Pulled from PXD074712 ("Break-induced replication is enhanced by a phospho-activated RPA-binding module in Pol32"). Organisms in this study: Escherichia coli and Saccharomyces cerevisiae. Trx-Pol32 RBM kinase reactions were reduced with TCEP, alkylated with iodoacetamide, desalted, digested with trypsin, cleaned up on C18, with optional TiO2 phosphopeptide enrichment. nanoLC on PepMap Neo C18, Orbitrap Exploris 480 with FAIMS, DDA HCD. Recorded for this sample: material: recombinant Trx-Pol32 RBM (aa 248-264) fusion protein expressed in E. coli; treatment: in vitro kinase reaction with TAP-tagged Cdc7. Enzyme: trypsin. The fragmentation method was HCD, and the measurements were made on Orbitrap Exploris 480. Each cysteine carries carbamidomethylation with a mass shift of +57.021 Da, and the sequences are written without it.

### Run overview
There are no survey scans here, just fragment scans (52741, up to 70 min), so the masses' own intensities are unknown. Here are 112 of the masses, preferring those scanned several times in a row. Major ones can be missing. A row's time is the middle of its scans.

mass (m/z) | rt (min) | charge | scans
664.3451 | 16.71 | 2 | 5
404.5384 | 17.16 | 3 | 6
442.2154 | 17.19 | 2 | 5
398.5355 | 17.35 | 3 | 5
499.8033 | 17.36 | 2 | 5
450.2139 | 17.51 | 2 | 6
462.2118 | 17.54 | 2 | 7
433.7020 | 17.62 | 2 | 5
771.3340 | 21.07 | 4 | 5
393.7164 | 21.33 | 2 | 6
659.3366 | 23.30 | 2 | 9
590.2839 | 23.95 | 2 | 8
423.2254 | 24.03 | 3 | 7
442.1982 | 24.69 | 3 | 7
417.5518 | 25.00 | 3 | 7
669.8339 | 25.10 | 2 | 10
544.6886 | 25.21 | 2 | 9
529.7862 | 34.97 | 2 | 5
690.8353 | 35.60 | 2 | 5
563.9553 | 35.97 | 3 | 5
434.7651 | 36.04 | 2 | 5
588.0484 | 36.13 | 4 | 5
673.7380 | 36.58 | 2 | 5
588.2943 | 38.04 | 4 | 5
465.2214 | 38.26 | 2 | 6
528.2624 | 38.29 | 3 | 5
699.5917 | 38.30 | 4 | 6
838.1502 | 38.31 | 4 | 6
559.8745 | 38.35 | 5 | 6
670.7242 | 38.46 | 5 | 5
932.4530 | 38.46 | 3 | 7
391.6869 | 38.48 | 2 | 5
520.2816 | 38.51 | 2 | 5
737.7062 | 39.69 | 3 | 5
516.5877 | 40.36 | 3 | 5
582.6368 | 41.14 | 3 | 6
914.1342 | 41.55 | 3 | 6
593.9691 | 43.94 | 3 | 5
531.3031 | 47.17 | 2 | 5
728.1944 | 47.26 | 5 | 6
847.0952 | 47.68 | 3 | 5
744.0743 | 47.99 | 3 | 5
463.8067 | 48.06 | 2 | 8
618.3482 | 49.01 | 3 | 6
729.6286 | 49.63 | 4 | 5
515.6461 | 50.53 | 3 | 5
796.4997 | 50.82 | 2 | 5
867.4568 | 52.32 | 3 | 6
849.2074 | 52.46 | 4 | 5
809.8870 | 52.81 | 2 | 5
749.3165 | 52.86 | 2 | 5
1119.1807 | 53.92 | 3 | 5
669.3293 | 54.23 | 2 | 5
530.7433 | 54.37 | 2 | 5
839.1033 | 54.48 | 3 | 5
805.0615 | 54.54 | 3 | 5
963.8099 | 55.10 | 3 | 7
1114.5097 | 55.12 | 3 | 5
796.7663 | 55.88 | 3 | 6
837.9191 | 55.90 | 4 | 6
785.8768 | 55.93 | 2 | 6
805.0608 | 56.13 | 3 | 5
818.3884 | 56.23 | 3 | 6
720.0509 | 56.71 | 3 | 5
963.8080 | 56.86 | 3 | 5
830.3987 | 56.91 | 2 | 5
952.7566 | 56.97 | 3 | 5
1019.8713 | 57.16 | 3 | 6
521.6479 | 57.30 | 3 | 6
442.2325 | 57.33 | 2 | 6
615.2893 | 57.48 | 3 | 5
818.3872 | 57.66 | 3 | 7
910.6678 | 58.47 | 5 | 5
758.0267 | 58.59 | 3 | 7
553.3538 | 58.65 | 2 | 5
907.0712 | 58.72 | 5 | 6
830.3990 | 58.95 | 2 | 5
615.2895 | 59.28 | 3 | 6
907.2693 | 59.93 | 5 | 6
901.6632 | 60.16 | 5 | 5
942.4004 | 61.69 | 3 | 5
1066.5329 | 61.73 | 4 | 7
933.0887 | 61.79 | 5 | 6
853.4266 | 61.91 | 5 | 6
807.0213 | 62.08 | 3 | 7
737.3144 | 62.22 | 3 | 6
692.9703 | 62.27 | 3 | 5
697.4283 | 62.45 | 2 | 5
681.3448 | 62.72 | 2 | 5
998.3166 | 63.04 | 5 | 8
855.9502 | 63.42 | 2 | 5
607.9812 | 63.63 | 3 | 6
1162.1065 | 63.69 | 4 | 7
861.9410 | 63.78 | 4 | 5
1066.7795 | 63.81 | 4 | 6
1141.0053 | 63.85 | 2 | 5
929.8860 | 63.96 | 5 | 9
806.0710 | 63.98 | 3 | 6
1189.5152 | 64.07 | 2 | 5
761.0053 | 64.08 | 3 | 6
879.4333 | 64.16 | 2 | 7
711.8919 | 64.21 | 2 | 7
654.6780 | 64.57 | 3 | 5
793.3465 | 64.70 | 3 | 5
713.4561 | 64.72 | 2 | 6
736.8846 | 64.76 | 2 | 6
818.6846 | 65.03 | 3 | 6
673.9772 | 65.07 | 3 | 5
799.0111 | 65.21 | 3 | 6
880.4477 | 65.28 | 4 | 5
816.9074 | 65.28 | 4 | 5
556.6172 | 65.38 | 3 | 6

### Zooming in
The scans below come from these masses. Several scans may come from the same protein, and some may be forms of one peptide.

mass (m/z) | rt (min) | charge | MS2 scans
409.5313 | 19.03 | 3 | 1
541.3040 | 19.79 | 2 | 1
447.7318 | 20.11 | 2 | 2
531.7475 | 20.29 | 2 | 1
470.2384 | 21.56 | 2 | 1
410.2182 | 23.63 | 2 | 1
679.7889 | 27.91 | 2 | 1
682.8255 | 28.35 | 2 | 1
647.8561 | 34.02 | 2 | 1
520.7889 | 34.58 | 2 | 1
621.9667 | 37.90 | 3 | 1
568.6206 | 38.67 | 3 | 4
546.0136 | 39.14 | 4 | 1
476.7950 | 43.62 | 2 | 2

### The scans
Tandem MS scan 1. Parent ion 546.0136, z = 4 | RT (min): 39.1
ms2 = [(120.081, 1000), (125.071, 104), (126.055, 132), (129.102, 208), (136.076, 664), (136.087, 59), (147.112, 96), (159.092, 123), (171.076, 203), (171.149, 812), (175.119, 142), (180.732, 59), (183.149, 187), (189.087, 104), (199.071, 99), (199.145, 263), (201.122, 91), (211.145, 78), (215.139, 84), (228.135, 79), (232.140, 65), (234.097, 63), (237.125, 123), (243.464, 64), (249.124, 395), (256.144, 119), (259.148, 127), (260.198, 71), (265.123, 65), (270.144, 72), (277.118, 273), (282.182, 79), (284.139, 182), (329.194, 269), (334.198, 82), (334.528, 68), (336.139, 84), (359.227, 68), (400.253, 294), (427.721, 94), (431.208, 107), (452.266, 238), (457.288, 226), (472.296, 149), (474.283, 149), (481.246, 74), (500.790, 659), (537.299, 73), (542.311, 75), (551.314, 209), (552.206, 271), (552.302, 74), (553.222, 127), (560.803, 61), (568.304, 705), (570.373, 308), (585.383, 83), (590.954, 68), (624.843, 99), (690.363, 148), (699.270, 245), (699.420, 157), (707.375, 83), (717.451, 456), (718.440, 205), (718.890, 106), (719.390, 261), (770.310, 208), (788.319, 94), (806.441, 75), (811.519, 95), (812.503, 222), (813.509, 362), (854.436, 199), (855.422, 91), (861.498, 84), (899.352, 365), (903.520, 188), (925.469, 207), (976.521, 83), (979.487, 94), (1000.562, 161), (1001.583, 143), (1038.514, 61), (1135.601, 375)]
Identified fragments: F immonium at 120.081, Y immonium at 136.076, W immonium at 159.092, y1 at 175.119, a2 at 189.087, b2-H2O at 199.071, y2 at 232.140, internal PW-CO at 256.144, internal PW at 284.139, y3 at 329.194, y8^3+ at 334.198, y6^2+ at 359.227, internal PWF at 431.208, y7^2+ at 452.266, y4 at 457.288, y8^2+ at 500.790, y9-H2O^2+ at 542.311, y9^2+ at 551.314, b5-H2O at 552.206, y5 at 570.373, b6-H2O at 699.270, y6 at 717.451, b7-H2O at 770.310, b7 at 788.319, b8-H2O at 899.352, y7 at 903.520, y8 at 1000.562
Hits: {"ESSEHFAEYTPWFIKPGR": "confident, 99%"}
Source protein: Alpha-galactosidase (melA, P06720)

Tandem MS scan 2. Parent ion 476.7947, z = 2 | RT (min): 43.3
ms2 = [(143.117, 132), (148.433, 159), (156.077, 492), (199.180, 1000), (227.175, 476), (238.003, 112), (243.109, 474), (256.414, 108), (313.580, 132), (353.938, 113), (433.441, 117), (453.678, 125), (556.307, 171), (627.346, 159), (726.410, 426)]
Identified fragments: y1 at 156.077, a2 at 199.180, b2 at 227.175, y2 at 243.109, y5 at 556.307, y6 at 627.346, y7 at 726.410
Hits: {"LIVASLLSH": "confident, 99%"}
Source protein: Uncharacterized HTH-type transcriptional regulator YijO (yijO, P32677)

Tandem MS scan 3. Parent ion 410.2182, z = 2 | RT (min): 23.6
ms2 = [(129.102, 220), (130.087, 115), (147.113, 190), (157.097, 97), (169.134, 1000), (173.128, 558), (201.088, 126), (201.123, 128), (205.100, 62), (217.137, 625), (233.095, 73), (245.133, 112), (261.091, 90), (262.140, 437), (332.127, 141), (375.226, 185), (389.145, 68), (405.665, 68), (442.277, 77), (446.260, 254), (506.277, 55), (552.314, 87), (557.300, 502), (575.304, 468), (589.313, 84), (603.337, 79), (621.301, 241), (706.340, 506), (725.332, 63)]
Identified fragments: y1-H2O at 129.102, y1-NH3 at 130.087, y1 at 147.113, internal EA at 201.088, a2 at 217.137, internal ME-CO at 233.095, b2 at 245.133, internal ME at 261.091, y2 at 262.140, internal MEA at 332.127, y3 at 375.226, y4 at 446.260, y5-H2O at 557.300, y5 at 575.304, y6 at 706.340
Hits: {"LMEALDK": "confident, 99%"}
Source protein: Intermembrane transport protein PqiB (pqiB, P43671)

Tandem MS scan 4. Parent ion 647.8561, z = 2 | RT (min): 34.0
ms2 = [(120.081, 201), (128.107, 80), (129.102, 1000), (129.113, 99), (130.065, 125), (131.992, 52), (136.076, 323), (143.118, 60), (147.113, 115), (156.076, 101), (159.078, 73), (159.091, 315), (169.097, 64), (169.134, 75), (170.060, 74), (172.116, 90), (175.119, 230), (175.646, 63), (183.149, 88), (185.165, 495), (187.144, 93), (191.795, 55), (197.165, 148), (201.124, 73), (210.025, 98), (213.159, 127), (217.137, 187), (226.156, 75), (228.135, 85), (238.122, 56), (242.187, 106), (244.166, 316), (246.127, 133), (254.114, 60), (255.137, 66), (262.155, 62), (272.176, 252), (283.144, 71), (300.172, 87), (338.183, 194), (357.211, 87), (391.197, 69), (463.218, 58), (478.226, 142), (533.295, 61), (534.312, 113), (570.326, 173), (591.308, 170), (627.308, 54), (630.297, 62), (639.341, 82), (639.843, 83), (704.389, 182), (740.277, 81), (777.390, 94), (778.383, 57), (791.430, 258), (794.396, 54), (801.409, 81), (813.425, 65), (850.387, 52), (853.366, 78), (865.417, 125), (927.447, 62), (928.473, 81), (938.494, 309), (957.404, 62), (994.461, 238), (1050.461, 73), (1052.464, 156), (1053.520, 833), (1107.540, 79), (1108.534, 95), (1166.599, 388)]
Identified fragments: F immonium at 120.081, R immonium at 129.113, y1 at 175.119, b2 at 242.187, b3 at 357.211, y3 at 391.197, internal IDFS at 463.218, y4 at 478.226, b5 at 591.308, precursor-NH3^2+ at 639.341, precursor-NH3^2+ 13C at 639.843, b6 at 704.389, y7 at 791.430, y8 at 938.494, y9 at 1053.520, y10 at 1166.599
Hits: {"KIDFSLISSER": "confident, 99%"}
Source protein: Ribonuclease R (rnr, P21499)

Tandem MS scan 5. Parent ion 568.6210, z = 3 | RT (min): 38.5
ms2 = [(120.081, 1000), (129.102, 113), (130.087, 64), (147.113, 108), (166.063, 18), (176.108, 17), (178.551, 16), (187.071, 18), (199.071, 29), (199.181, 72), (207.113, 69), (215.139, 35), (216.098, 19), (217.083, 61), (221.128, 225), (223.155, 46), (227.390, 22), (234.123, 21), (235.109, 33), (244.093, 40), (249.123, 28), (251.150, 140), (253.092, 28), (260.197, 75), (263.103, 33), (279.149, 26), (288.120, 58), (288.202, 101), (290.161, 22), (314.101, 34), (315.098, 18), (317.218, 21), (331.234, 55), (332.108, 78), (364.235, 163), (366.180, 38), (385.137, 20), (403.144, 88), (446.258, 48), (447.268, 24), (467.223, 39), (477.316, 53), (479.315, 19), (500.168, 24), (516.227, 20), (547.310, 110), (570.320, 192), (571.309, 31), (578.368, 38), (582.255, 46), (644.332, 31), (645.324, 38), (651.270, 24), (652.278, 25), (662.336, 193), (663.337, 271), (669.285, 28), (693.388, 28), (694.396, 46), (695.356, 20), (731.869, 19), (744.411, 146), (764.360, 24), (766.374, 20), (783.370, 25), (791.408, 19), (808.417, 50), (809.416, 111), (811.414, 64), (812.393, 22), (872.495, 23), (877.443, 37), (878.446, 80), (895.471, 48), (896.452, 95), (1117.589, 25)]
Identified fragments: F immonium at 120.081, y1-H2O at 129.102, y1-NH3 at 130.087, y1 at 147.113, internal DA at 187.071, internal TD-H2O at 199.071, a2 at 199.181, internal SF-CO at 207.113, internal LT at 215.139, internal TD at 217.083, internal IH-CO at 223.155, internal SF at 235.109, internal IH at 251.150, y2 at 260.197, internal FD at 263.103, internal TDA at 288.120, internal TDD-H2O at 314.101, y3 at 331.234, internal TDD at 332.108, b3 at 364.235, internal DTDA at 403.144, y4 at 446.258, internal HLTD at 467.223, b4 at 477.316, y5 at 547.310, b5 at 578.368, y6-H2O at 644.332, y6 at 662.336, b6 at 693.388, y7-H2O at 791.408, b7 at 808.417, y7 at 809.416, b8-H2O at 877.443, y8 at 896.452
Hits: {"IIHLTDDSFDTDALK": "likely, 70%", "anything else": "unlikely, 30%"}

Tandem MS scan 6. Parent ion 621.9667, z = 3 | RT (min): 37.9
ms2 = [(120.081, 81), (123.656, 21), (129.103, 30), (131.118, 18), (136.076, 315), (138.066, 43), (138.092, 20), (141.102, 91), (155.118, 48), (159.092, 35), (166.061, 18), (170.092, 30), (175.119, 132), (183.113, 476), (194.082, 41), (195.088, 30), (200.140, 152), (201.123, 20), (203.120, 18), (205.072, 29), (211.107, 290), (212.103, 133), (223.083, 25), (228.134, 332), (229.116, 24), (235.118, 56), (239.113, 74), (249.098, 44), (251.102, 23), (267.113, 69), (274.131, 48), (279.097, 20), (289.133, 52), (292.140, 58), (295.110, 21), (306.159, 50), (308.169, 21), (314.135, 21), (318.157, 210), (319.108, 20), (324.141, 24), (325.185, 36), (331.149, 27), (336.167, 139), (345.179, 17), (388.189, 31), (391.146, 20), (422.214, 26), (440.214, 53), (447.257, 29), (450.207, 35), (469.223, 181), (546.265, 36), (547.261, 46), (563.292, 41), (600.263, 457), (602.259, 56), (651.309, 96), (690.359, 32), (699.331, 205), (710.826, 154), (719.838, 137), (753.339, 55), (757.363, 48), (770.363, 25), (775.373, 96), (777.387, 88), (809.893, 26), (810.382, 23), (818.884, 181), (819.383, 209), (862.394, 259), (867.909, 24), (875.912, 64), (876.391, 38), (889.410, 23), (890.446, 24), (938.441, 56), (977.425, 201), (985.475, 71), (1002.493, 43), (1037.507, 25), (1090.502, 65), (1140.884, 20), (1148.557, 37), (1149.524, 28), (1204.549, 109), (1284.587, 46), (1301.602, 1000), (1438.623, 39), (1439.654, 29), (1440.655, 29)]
Identified fragments: Y immonium at 136.076, y1 at 175.119, a2 at 200.140, b2-NH3 at 211.107, internal NP at 212.103, b2 at 228.134, y3^2+ at 235.118, internal TH at 239.113, internal DY-CO at 251.102, internal DY at 279.097, y2-NH3 at 289.133, internal MY at 295.110, y2 at 306.159, internal PTH-H2O at 318.157, b3 at 325.185, internal PTH at 336.167, internal PNID at 440.214, internal NPTH at 450.207, y3 at 469.223, b5-NH3 at 546.265, internal PTHPN at 547.261, b5 at 563.292, y4 at 600.263, y10^2+ at 651.309, y5 at 699.331, y11-H2O^2+ at 710.826, y11^2+ at 719.838, b7-NH3 at 757.363, y12^2+ at 770.363, y13-NH3^2+ at 810.382, y13^2+ at 818.884, y13^2+ 13C at 819.383, y6 at 862.394, y14^2+ at 875.912, y7 at 977.425, b9-NH3 at 985.475, b9 at 1002.493, y8 at 1090.502, y9 at 1204.549, y10-NH3 at 1284.587, y10 at 1301.602
Hits: {"LNPTHPNIDYVMYMR": "confident, 99%"}
Source protein: Outer membrane protein assembly factor BamD (bamD, P0AC04)

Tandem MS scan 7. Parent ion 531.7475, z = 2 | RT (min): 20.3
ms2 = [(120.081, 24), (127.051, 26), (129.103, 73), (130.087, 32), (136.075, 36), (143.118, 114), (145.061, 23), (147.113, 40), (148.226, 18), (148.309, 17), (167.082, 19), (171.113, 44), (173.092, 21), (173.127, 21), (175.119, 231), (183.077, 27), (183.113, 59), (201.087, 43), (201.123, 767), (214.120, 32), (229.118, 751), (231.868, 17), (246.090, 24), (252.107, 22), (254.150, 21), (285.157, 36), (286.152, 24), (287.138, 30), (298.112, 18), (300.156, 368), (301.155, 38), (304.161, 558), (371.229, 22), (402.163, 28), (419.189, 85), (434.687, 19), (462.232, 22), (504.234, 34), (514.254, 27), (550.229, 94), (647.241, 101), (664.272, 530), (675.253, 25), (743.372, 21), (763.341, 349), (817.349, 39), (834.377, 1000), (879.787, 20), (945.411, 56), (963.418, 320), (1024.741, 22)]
Identified fragments: internal AV-CO at 143.118, internal AV at 171.113, internal EA-CO at 173.092, y1 at 175.119, internal EA-H2O at 183.077, internal EA at 201.087, a2 at 201.123, internal VN at 214.120, b2 at 229.118, internal NM at 246.090, internal AVN at 285.157, y2-H2O at 286.152, y2-NH3 at 287.138, b3 at 300.156, y2 at 304.161, y3-NH3 at 402.163, y3 at 419.189, y4 at 550.229, y5-NH3 at 647.241, y5 at 664.272, y6 at 763.341, y7-NH3 at 817.349, y7 at 834.377, y8-H2O at 945.411, y8 at 963.418
Hits: {"VEAVNMDER": "confident, 99%"}
Source protein: Ribonuclease R (rnr, P21499)

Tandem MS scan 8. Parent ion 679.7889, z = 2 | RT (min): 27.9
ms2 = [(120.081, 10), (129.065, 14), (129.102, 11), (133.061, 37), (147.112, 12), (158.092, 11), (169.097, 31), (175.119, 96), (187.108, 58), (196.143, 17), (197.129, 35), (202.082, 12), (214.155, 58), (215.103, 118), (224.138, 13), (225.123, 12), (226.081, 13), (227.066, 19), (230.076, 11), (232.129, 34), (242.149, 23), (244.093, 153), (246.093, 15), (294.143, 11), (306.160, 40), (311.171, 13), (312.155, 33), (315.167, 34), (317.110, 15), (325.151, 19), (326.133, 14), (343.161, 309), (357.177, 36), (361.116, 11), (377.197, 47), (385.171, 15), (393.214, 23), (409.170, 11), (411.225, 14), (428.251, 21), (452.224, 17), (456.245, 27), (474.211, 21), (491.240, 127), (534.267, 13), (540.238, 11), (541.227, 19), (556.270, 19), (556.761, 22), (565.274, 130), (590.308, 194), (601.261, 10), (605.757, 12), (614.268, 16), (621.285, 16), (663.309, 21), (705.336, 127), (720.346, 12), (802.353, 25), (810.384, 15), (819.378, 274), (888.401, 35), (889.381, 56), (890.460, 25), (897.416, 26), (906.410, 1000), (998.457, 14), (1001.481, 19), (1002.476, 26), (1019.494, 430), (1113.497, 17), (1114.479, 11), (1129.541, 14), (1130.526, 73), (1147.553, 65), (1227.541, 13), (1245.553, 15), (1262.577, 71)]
Identified fragments: F immonium at 120.081, y1-H2O at 129.102, y1 at 147.112, b2 at 246.093, b3 at 361.116, y4 at 534.267, y10-NH3^2+ at 605.757, y10^2+ at 614.268, y5 at 663.309, y6 at 810.384, y7 at 897.416, y8 at 998.457, y9 at 1113.497, y10 at 1227.541
Hits: {"MNDTSFENCIK": "probable, 90%"}
Source protein: Anaerobic glycerol-3-phosphate dehydrogenase subunit C (glpC, P0A997)

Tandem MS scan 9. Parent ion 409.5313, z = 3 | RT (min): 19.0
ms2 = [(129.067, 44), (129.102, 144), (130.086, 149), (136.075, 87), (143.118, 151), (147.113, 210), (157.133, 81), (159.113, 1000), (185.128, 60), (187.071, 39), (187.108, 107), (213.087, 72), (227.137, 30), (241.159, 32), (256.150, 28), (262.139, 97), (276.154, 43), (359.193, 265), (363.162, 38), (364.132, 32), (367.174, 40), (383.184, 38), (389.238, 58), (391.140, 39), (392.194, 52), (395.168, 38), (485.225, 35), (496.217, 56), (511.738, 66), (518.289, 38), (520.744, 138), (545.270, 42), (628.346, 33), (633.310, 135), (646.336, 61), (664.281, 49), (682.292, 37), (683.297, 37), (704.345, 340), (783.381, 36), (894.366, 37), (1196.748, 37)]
Identified fragments: internal AG at 129.067, y1-H2O at 129.102, y1-NH3 at 130.086, y1 at 147.113, a2 at 159.113, internal GE at 187.071, b2 at 187.108, internal PD at 213.087, y2 at 262.139, y3 at 359.193, y6-H2O^2+ at 383.184, y6^2+ at 392.194, internal AGEH at 395.168, y8^2+ at 485.225, y9-H2O^2+ at 511.738, y9^2+ at 520.744, y4 at 545.270, y6 at 783.381
Hits: {"SVAGEHTWPDK": "confident, 99%"}
Source protein: HTH-type transcriptional regulator CysB (cysB, P0A9F5)

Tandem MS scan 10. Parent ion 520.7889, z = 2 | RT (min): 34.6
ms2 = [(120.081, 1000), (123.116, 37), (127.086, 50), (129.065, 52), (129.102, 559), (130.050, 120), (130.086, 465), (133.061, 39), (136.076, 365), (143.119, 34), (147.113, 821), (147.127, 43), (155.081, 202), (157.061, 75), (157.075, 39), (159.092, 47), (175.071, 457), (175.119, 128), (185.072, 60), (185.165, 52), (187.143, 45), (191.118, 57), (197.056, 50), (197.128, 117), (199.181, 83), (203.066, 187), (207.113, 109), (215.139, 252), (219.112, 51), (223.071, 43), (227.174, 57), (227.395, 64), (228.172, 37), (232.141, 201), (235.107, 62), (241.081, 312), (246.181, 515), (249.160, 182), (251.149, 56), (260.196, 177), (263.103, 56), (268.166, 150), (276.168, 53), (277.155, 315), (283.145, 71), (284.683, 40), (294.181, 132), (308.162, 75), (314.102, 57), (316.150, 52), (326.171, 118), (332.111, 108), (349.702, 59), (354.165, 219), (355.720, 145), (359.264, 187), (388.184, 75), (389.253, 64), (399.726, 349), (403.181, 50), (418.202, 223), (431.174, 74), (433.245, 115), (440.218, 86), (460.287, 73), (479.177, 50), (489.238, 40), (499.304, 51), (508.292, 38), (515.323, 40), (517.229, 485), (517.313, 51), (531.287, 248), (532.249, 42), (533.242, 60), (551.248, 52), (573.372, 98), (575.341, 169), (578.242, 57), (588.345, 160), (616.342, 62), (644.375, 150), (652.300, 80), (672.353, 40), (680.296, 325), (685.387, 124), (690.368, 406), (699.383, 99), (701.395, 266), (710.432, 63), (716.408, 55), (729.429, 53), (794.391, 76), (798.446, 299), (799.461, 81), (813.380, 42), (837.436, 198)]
Identified fragments: y1 at 175.119, a2 at 215.139, y2 at 232.141, y8^2+ at 399.726, y4 at 418.202, y5 at 531.287, y6 at 644.375, y7 at 701.395, y8 at 798.446
Hits: {"ELPGLIADGR": "probable, 90%"}
Source protein: Cytidylate kinase (cmk, P0A6I2)

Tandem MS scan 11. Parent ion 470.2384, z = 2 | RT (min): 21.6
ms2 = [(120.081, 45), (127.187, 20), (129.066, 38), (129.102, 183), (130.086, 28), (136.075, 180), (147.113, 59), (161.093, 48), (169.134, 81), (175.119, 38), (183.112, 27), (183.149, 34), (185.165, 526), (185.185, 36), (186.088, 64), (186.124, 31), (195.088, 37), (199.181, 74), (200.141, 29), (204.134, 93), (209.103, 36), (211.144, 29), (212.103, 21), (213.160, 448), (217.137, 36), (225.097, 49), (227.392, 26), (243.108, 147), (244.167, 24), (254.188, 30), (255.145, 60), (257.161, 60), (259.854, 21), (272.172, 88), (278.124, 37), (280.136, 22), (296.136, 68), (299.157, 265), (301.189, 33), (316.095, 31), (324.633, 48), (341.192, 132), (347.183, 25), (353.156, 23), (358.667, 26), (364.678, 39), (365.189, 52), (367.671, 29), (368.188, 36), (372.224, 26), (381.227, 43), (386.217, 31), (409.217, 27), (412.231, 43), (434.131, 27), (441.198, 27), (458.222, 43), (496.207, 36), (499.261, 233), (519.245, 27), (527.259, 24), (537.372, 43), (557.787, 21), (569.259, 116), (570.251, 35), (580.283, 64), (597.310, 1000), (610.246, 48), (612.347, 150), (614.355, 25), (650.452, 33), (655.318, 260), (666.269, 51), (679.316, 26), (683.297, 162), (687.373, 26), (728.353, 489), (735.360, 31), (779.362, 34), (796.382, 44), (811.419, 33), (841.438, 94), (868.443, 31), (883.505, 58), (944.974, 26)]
Identified fragments: b2 at 129.066, Y immonium at 136.075, y1 at 175.119, b3 at 186.088, y2-NH3 at 255.145, y2 at 272.172, y5 at 655.318, y7 at 811.419, y8 at 868.443
Hits: {"AGGVGYYPR": "probable, 90%"}
Source protein: Peptidoglycan L,D-endopeptidase MepK (mepK, P0AB08)

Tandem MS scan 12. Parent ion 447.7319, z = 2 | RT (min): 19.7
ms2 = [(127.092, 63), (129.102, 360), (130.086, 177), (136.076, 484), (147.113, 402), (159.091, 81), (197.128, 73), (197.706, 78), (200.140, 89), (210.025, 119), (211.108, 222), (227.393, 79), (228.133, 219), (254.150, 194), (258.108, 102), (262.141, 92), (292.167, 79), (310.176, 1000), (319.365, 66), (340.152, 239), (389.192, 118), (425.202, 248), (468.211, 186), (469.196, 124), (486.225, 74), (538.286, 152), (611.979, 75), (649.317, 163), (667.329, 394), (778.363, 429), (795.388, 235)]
Identified fragments: y1-H2O at 129.102, y1-NH3 at 130.086, Y immonium at 136.076, y1 at 147.113, a2 at 200.140, b2-NH3 at 211.108, b2 at 228.133, internal QE at 258.108, y2-H2O at 292.167, y2 at 310.176, b3-NH3 at 340.152, y6-H2O^2+ at 389.192, y3 at 425.202, y4 at 538.286, y5-H2O at 649.317, y5 at 667.329, y6-NH3 at 778.363, y6 at 795.388
Hits: {"VQEIDYK": "confident, 99%"}
Source protein: Small ribosomal subunit protein bS18 (rpsR, P0A7T9)

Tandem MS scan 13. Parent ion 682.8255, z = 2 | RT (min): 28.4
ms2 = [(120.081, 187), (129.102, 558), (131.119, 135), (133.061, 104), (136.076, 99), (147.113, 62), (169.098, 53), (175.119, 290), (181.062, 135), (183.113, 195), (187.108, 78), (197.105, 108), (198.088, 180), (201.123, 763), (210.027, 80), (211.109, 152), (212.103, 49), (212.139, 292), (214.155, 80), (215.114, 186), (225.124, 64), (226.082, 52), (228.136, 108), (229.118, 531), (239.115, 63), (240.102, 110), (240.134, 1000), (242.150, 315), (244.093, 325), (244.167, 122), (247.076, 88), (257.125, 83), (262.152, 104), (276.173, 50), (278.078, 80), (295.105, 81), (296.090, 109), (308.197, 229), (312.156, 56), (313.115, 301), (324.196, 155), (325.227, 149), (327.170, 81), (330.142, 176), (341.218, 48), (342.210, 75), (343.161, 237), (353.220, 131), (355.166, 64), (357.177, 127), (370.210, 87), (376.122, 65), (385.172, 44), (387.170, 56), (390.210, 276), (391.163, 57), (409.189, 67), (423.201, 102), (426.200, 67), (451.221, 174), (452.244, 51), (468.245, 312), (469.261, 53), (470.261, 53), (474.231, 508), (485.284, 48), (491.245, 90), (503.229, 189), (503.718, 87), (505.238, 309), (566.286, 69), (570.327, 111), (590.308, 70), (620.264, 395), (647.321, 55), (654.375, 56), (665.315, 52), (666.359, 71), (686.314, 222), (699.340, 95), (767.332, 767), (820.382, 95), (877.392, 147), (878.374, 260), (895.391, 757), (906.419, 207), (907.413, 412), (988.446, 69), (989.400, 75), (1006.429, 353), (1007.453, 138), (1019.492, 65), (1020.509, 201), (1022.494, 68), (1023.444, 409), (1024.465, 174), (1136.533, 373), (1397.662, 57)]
Identified fragments: F immonium at 120.081, y1 at 175.119, a2 at 201.123, b2-H2O at 211.109, b2 at 229.118, y2 at 262.152, b3-H2O at 324.196, internal VLQ at 341.218, internal LQQ at 370.210, y3 at 390.210, internal QFD at 391.163, b4 at 470.261, y8-NH3^2+ at 503.718, y4 at 505.238, y5 at 620.264, y6 at 767.332, y7 at 895.391, y8-NH3 at 1006.429, y8 at 1023.444, y9 at 1136.533
Hits: {"EVLQQFDDQSR": "confident, 99%"}
Source protein: Na(+)/H(+) antiporter NhaB (nhaB, P0AFA8)

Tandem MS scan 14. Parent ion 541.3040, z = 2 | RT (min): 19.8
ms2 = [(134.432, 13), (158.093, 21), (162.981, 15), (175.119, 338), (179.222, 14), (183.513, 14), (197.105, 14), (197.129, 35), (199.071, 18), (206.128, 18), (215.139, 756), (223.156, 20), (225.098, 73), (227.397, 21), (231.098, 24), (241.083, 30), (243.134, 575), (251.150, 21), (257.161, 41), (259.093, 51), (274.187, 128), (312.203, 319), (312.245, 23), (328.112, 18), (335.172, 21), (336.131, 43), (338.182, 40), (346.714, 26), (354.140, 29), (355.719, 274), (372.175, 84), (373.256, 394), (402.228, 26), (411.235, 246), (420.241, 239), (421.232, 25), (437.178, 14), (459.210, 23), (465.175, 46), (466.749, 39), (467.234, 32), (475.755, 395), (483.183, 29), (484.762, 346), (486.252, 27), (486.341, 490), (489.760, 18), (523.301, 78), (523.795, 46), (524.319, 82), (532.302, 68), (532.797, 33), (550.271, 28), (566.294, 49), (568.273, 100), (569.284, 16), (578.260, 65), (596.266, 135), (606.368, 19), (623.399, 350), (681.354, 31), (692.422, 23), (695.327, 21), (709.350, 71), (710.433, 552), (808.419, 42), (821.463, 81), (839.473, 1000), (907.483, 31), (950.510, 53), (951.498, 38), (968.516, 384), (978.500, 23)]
Identified fragments: y1-NH3 at 158.093, y1 at 175.119, internal SH-CO at 197.105, a2 at 215.139, internal HI-CO at 223.156, internal SH at 225.098, internal EE-CO at 231.098, internal EE-H2O at 241.083, b2 at 243.134, internal HI at 251.150, y2-NH3 at 257.161, internal EE at 259.093, y2 at 274.187, y5^2+ at 312.203, internal ESH-H2O at 336.131, internal SHI at 338.182, y6-H2O^2+ at 346.714, internal ESH at 354.140, y6^2+ at 355.719, b3 at 372.175, y3 at 373.256, y7-H2O^2+ at 411.235, y7^2+ at 420.241, b4 at 459.210, y8-H2O^2+ at 475.755, internal EESH at 483.183, y8^2+ at 484.762, y4 at 486.341, precursor-H2O^2+ at 532.302, a5 at 568.273, b5-H2O at 578.260, b5 at 596.266, y5-NH3 at 606.368, y5 at 623.399, a6 at 681.354, y6-H2O at 692.422, b6 at 709.350, y6 at 710.433, b7 at 808.419, y7-H2O at 821.463, y7 at 839.473, b8 at 907.483, y8-H2O at 950.510, y8-NH3 at 951.498, y8 at 968.516
Hits: {"LEESHIVVR": "confident, 99%"}
Source protein: Alpha-galactosidase (melA, P06720)

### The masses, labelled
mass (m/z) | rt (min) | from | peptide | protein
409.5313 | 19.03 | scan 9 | SVAGEHTWPDK | cysB
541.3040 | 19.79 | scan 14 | LEESHIVVR | melA
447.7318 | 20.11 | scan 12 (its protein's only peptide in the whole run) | VQEIDYK | rpsR (rests on one peptide)
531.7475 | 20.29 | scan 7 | VEAVNMDER | rnr
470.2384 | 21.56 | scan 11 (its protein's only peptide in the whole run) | AGGVGYYPR | mepK (rests on one peptide)
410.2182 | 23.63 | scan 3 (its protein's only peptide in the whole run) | LMEALDK | pqiB (rests on one peptide)
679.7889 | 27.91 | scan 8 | MNDTSFENCIK | glpC
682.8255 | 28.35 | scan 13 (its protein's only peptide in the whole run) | EVLQQFDDQSR | nhaB (rests on one peptide)
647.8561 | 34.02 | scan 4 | KIDFSLISSER | rnr
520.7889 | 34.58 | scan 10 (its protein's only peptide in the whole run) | ELPGLIADGR | cmk (rests on one peptide)
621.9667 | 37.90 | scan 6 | LNPTHPNIDYVMYMR | bamD
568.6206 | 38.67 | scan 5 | IIHLTDDSFDTDALK (uncertain) | -
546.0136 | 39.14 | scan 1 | ESSEHFAEYTPWFIKPGR | melA
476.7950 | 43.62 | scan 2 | LIVASLLSH | yijO

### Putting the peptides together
- Scans 1 and 14: 2 peptides of Alpha-galactosidase (melA, P06720). These scans cover residues 46-54 and 264-281 of its 451 residues.
- Scans 4 and 7: 2 peptides of Ribonuclease R (rnr, P21499). These scans cover residues 710-729 of its 813 residues.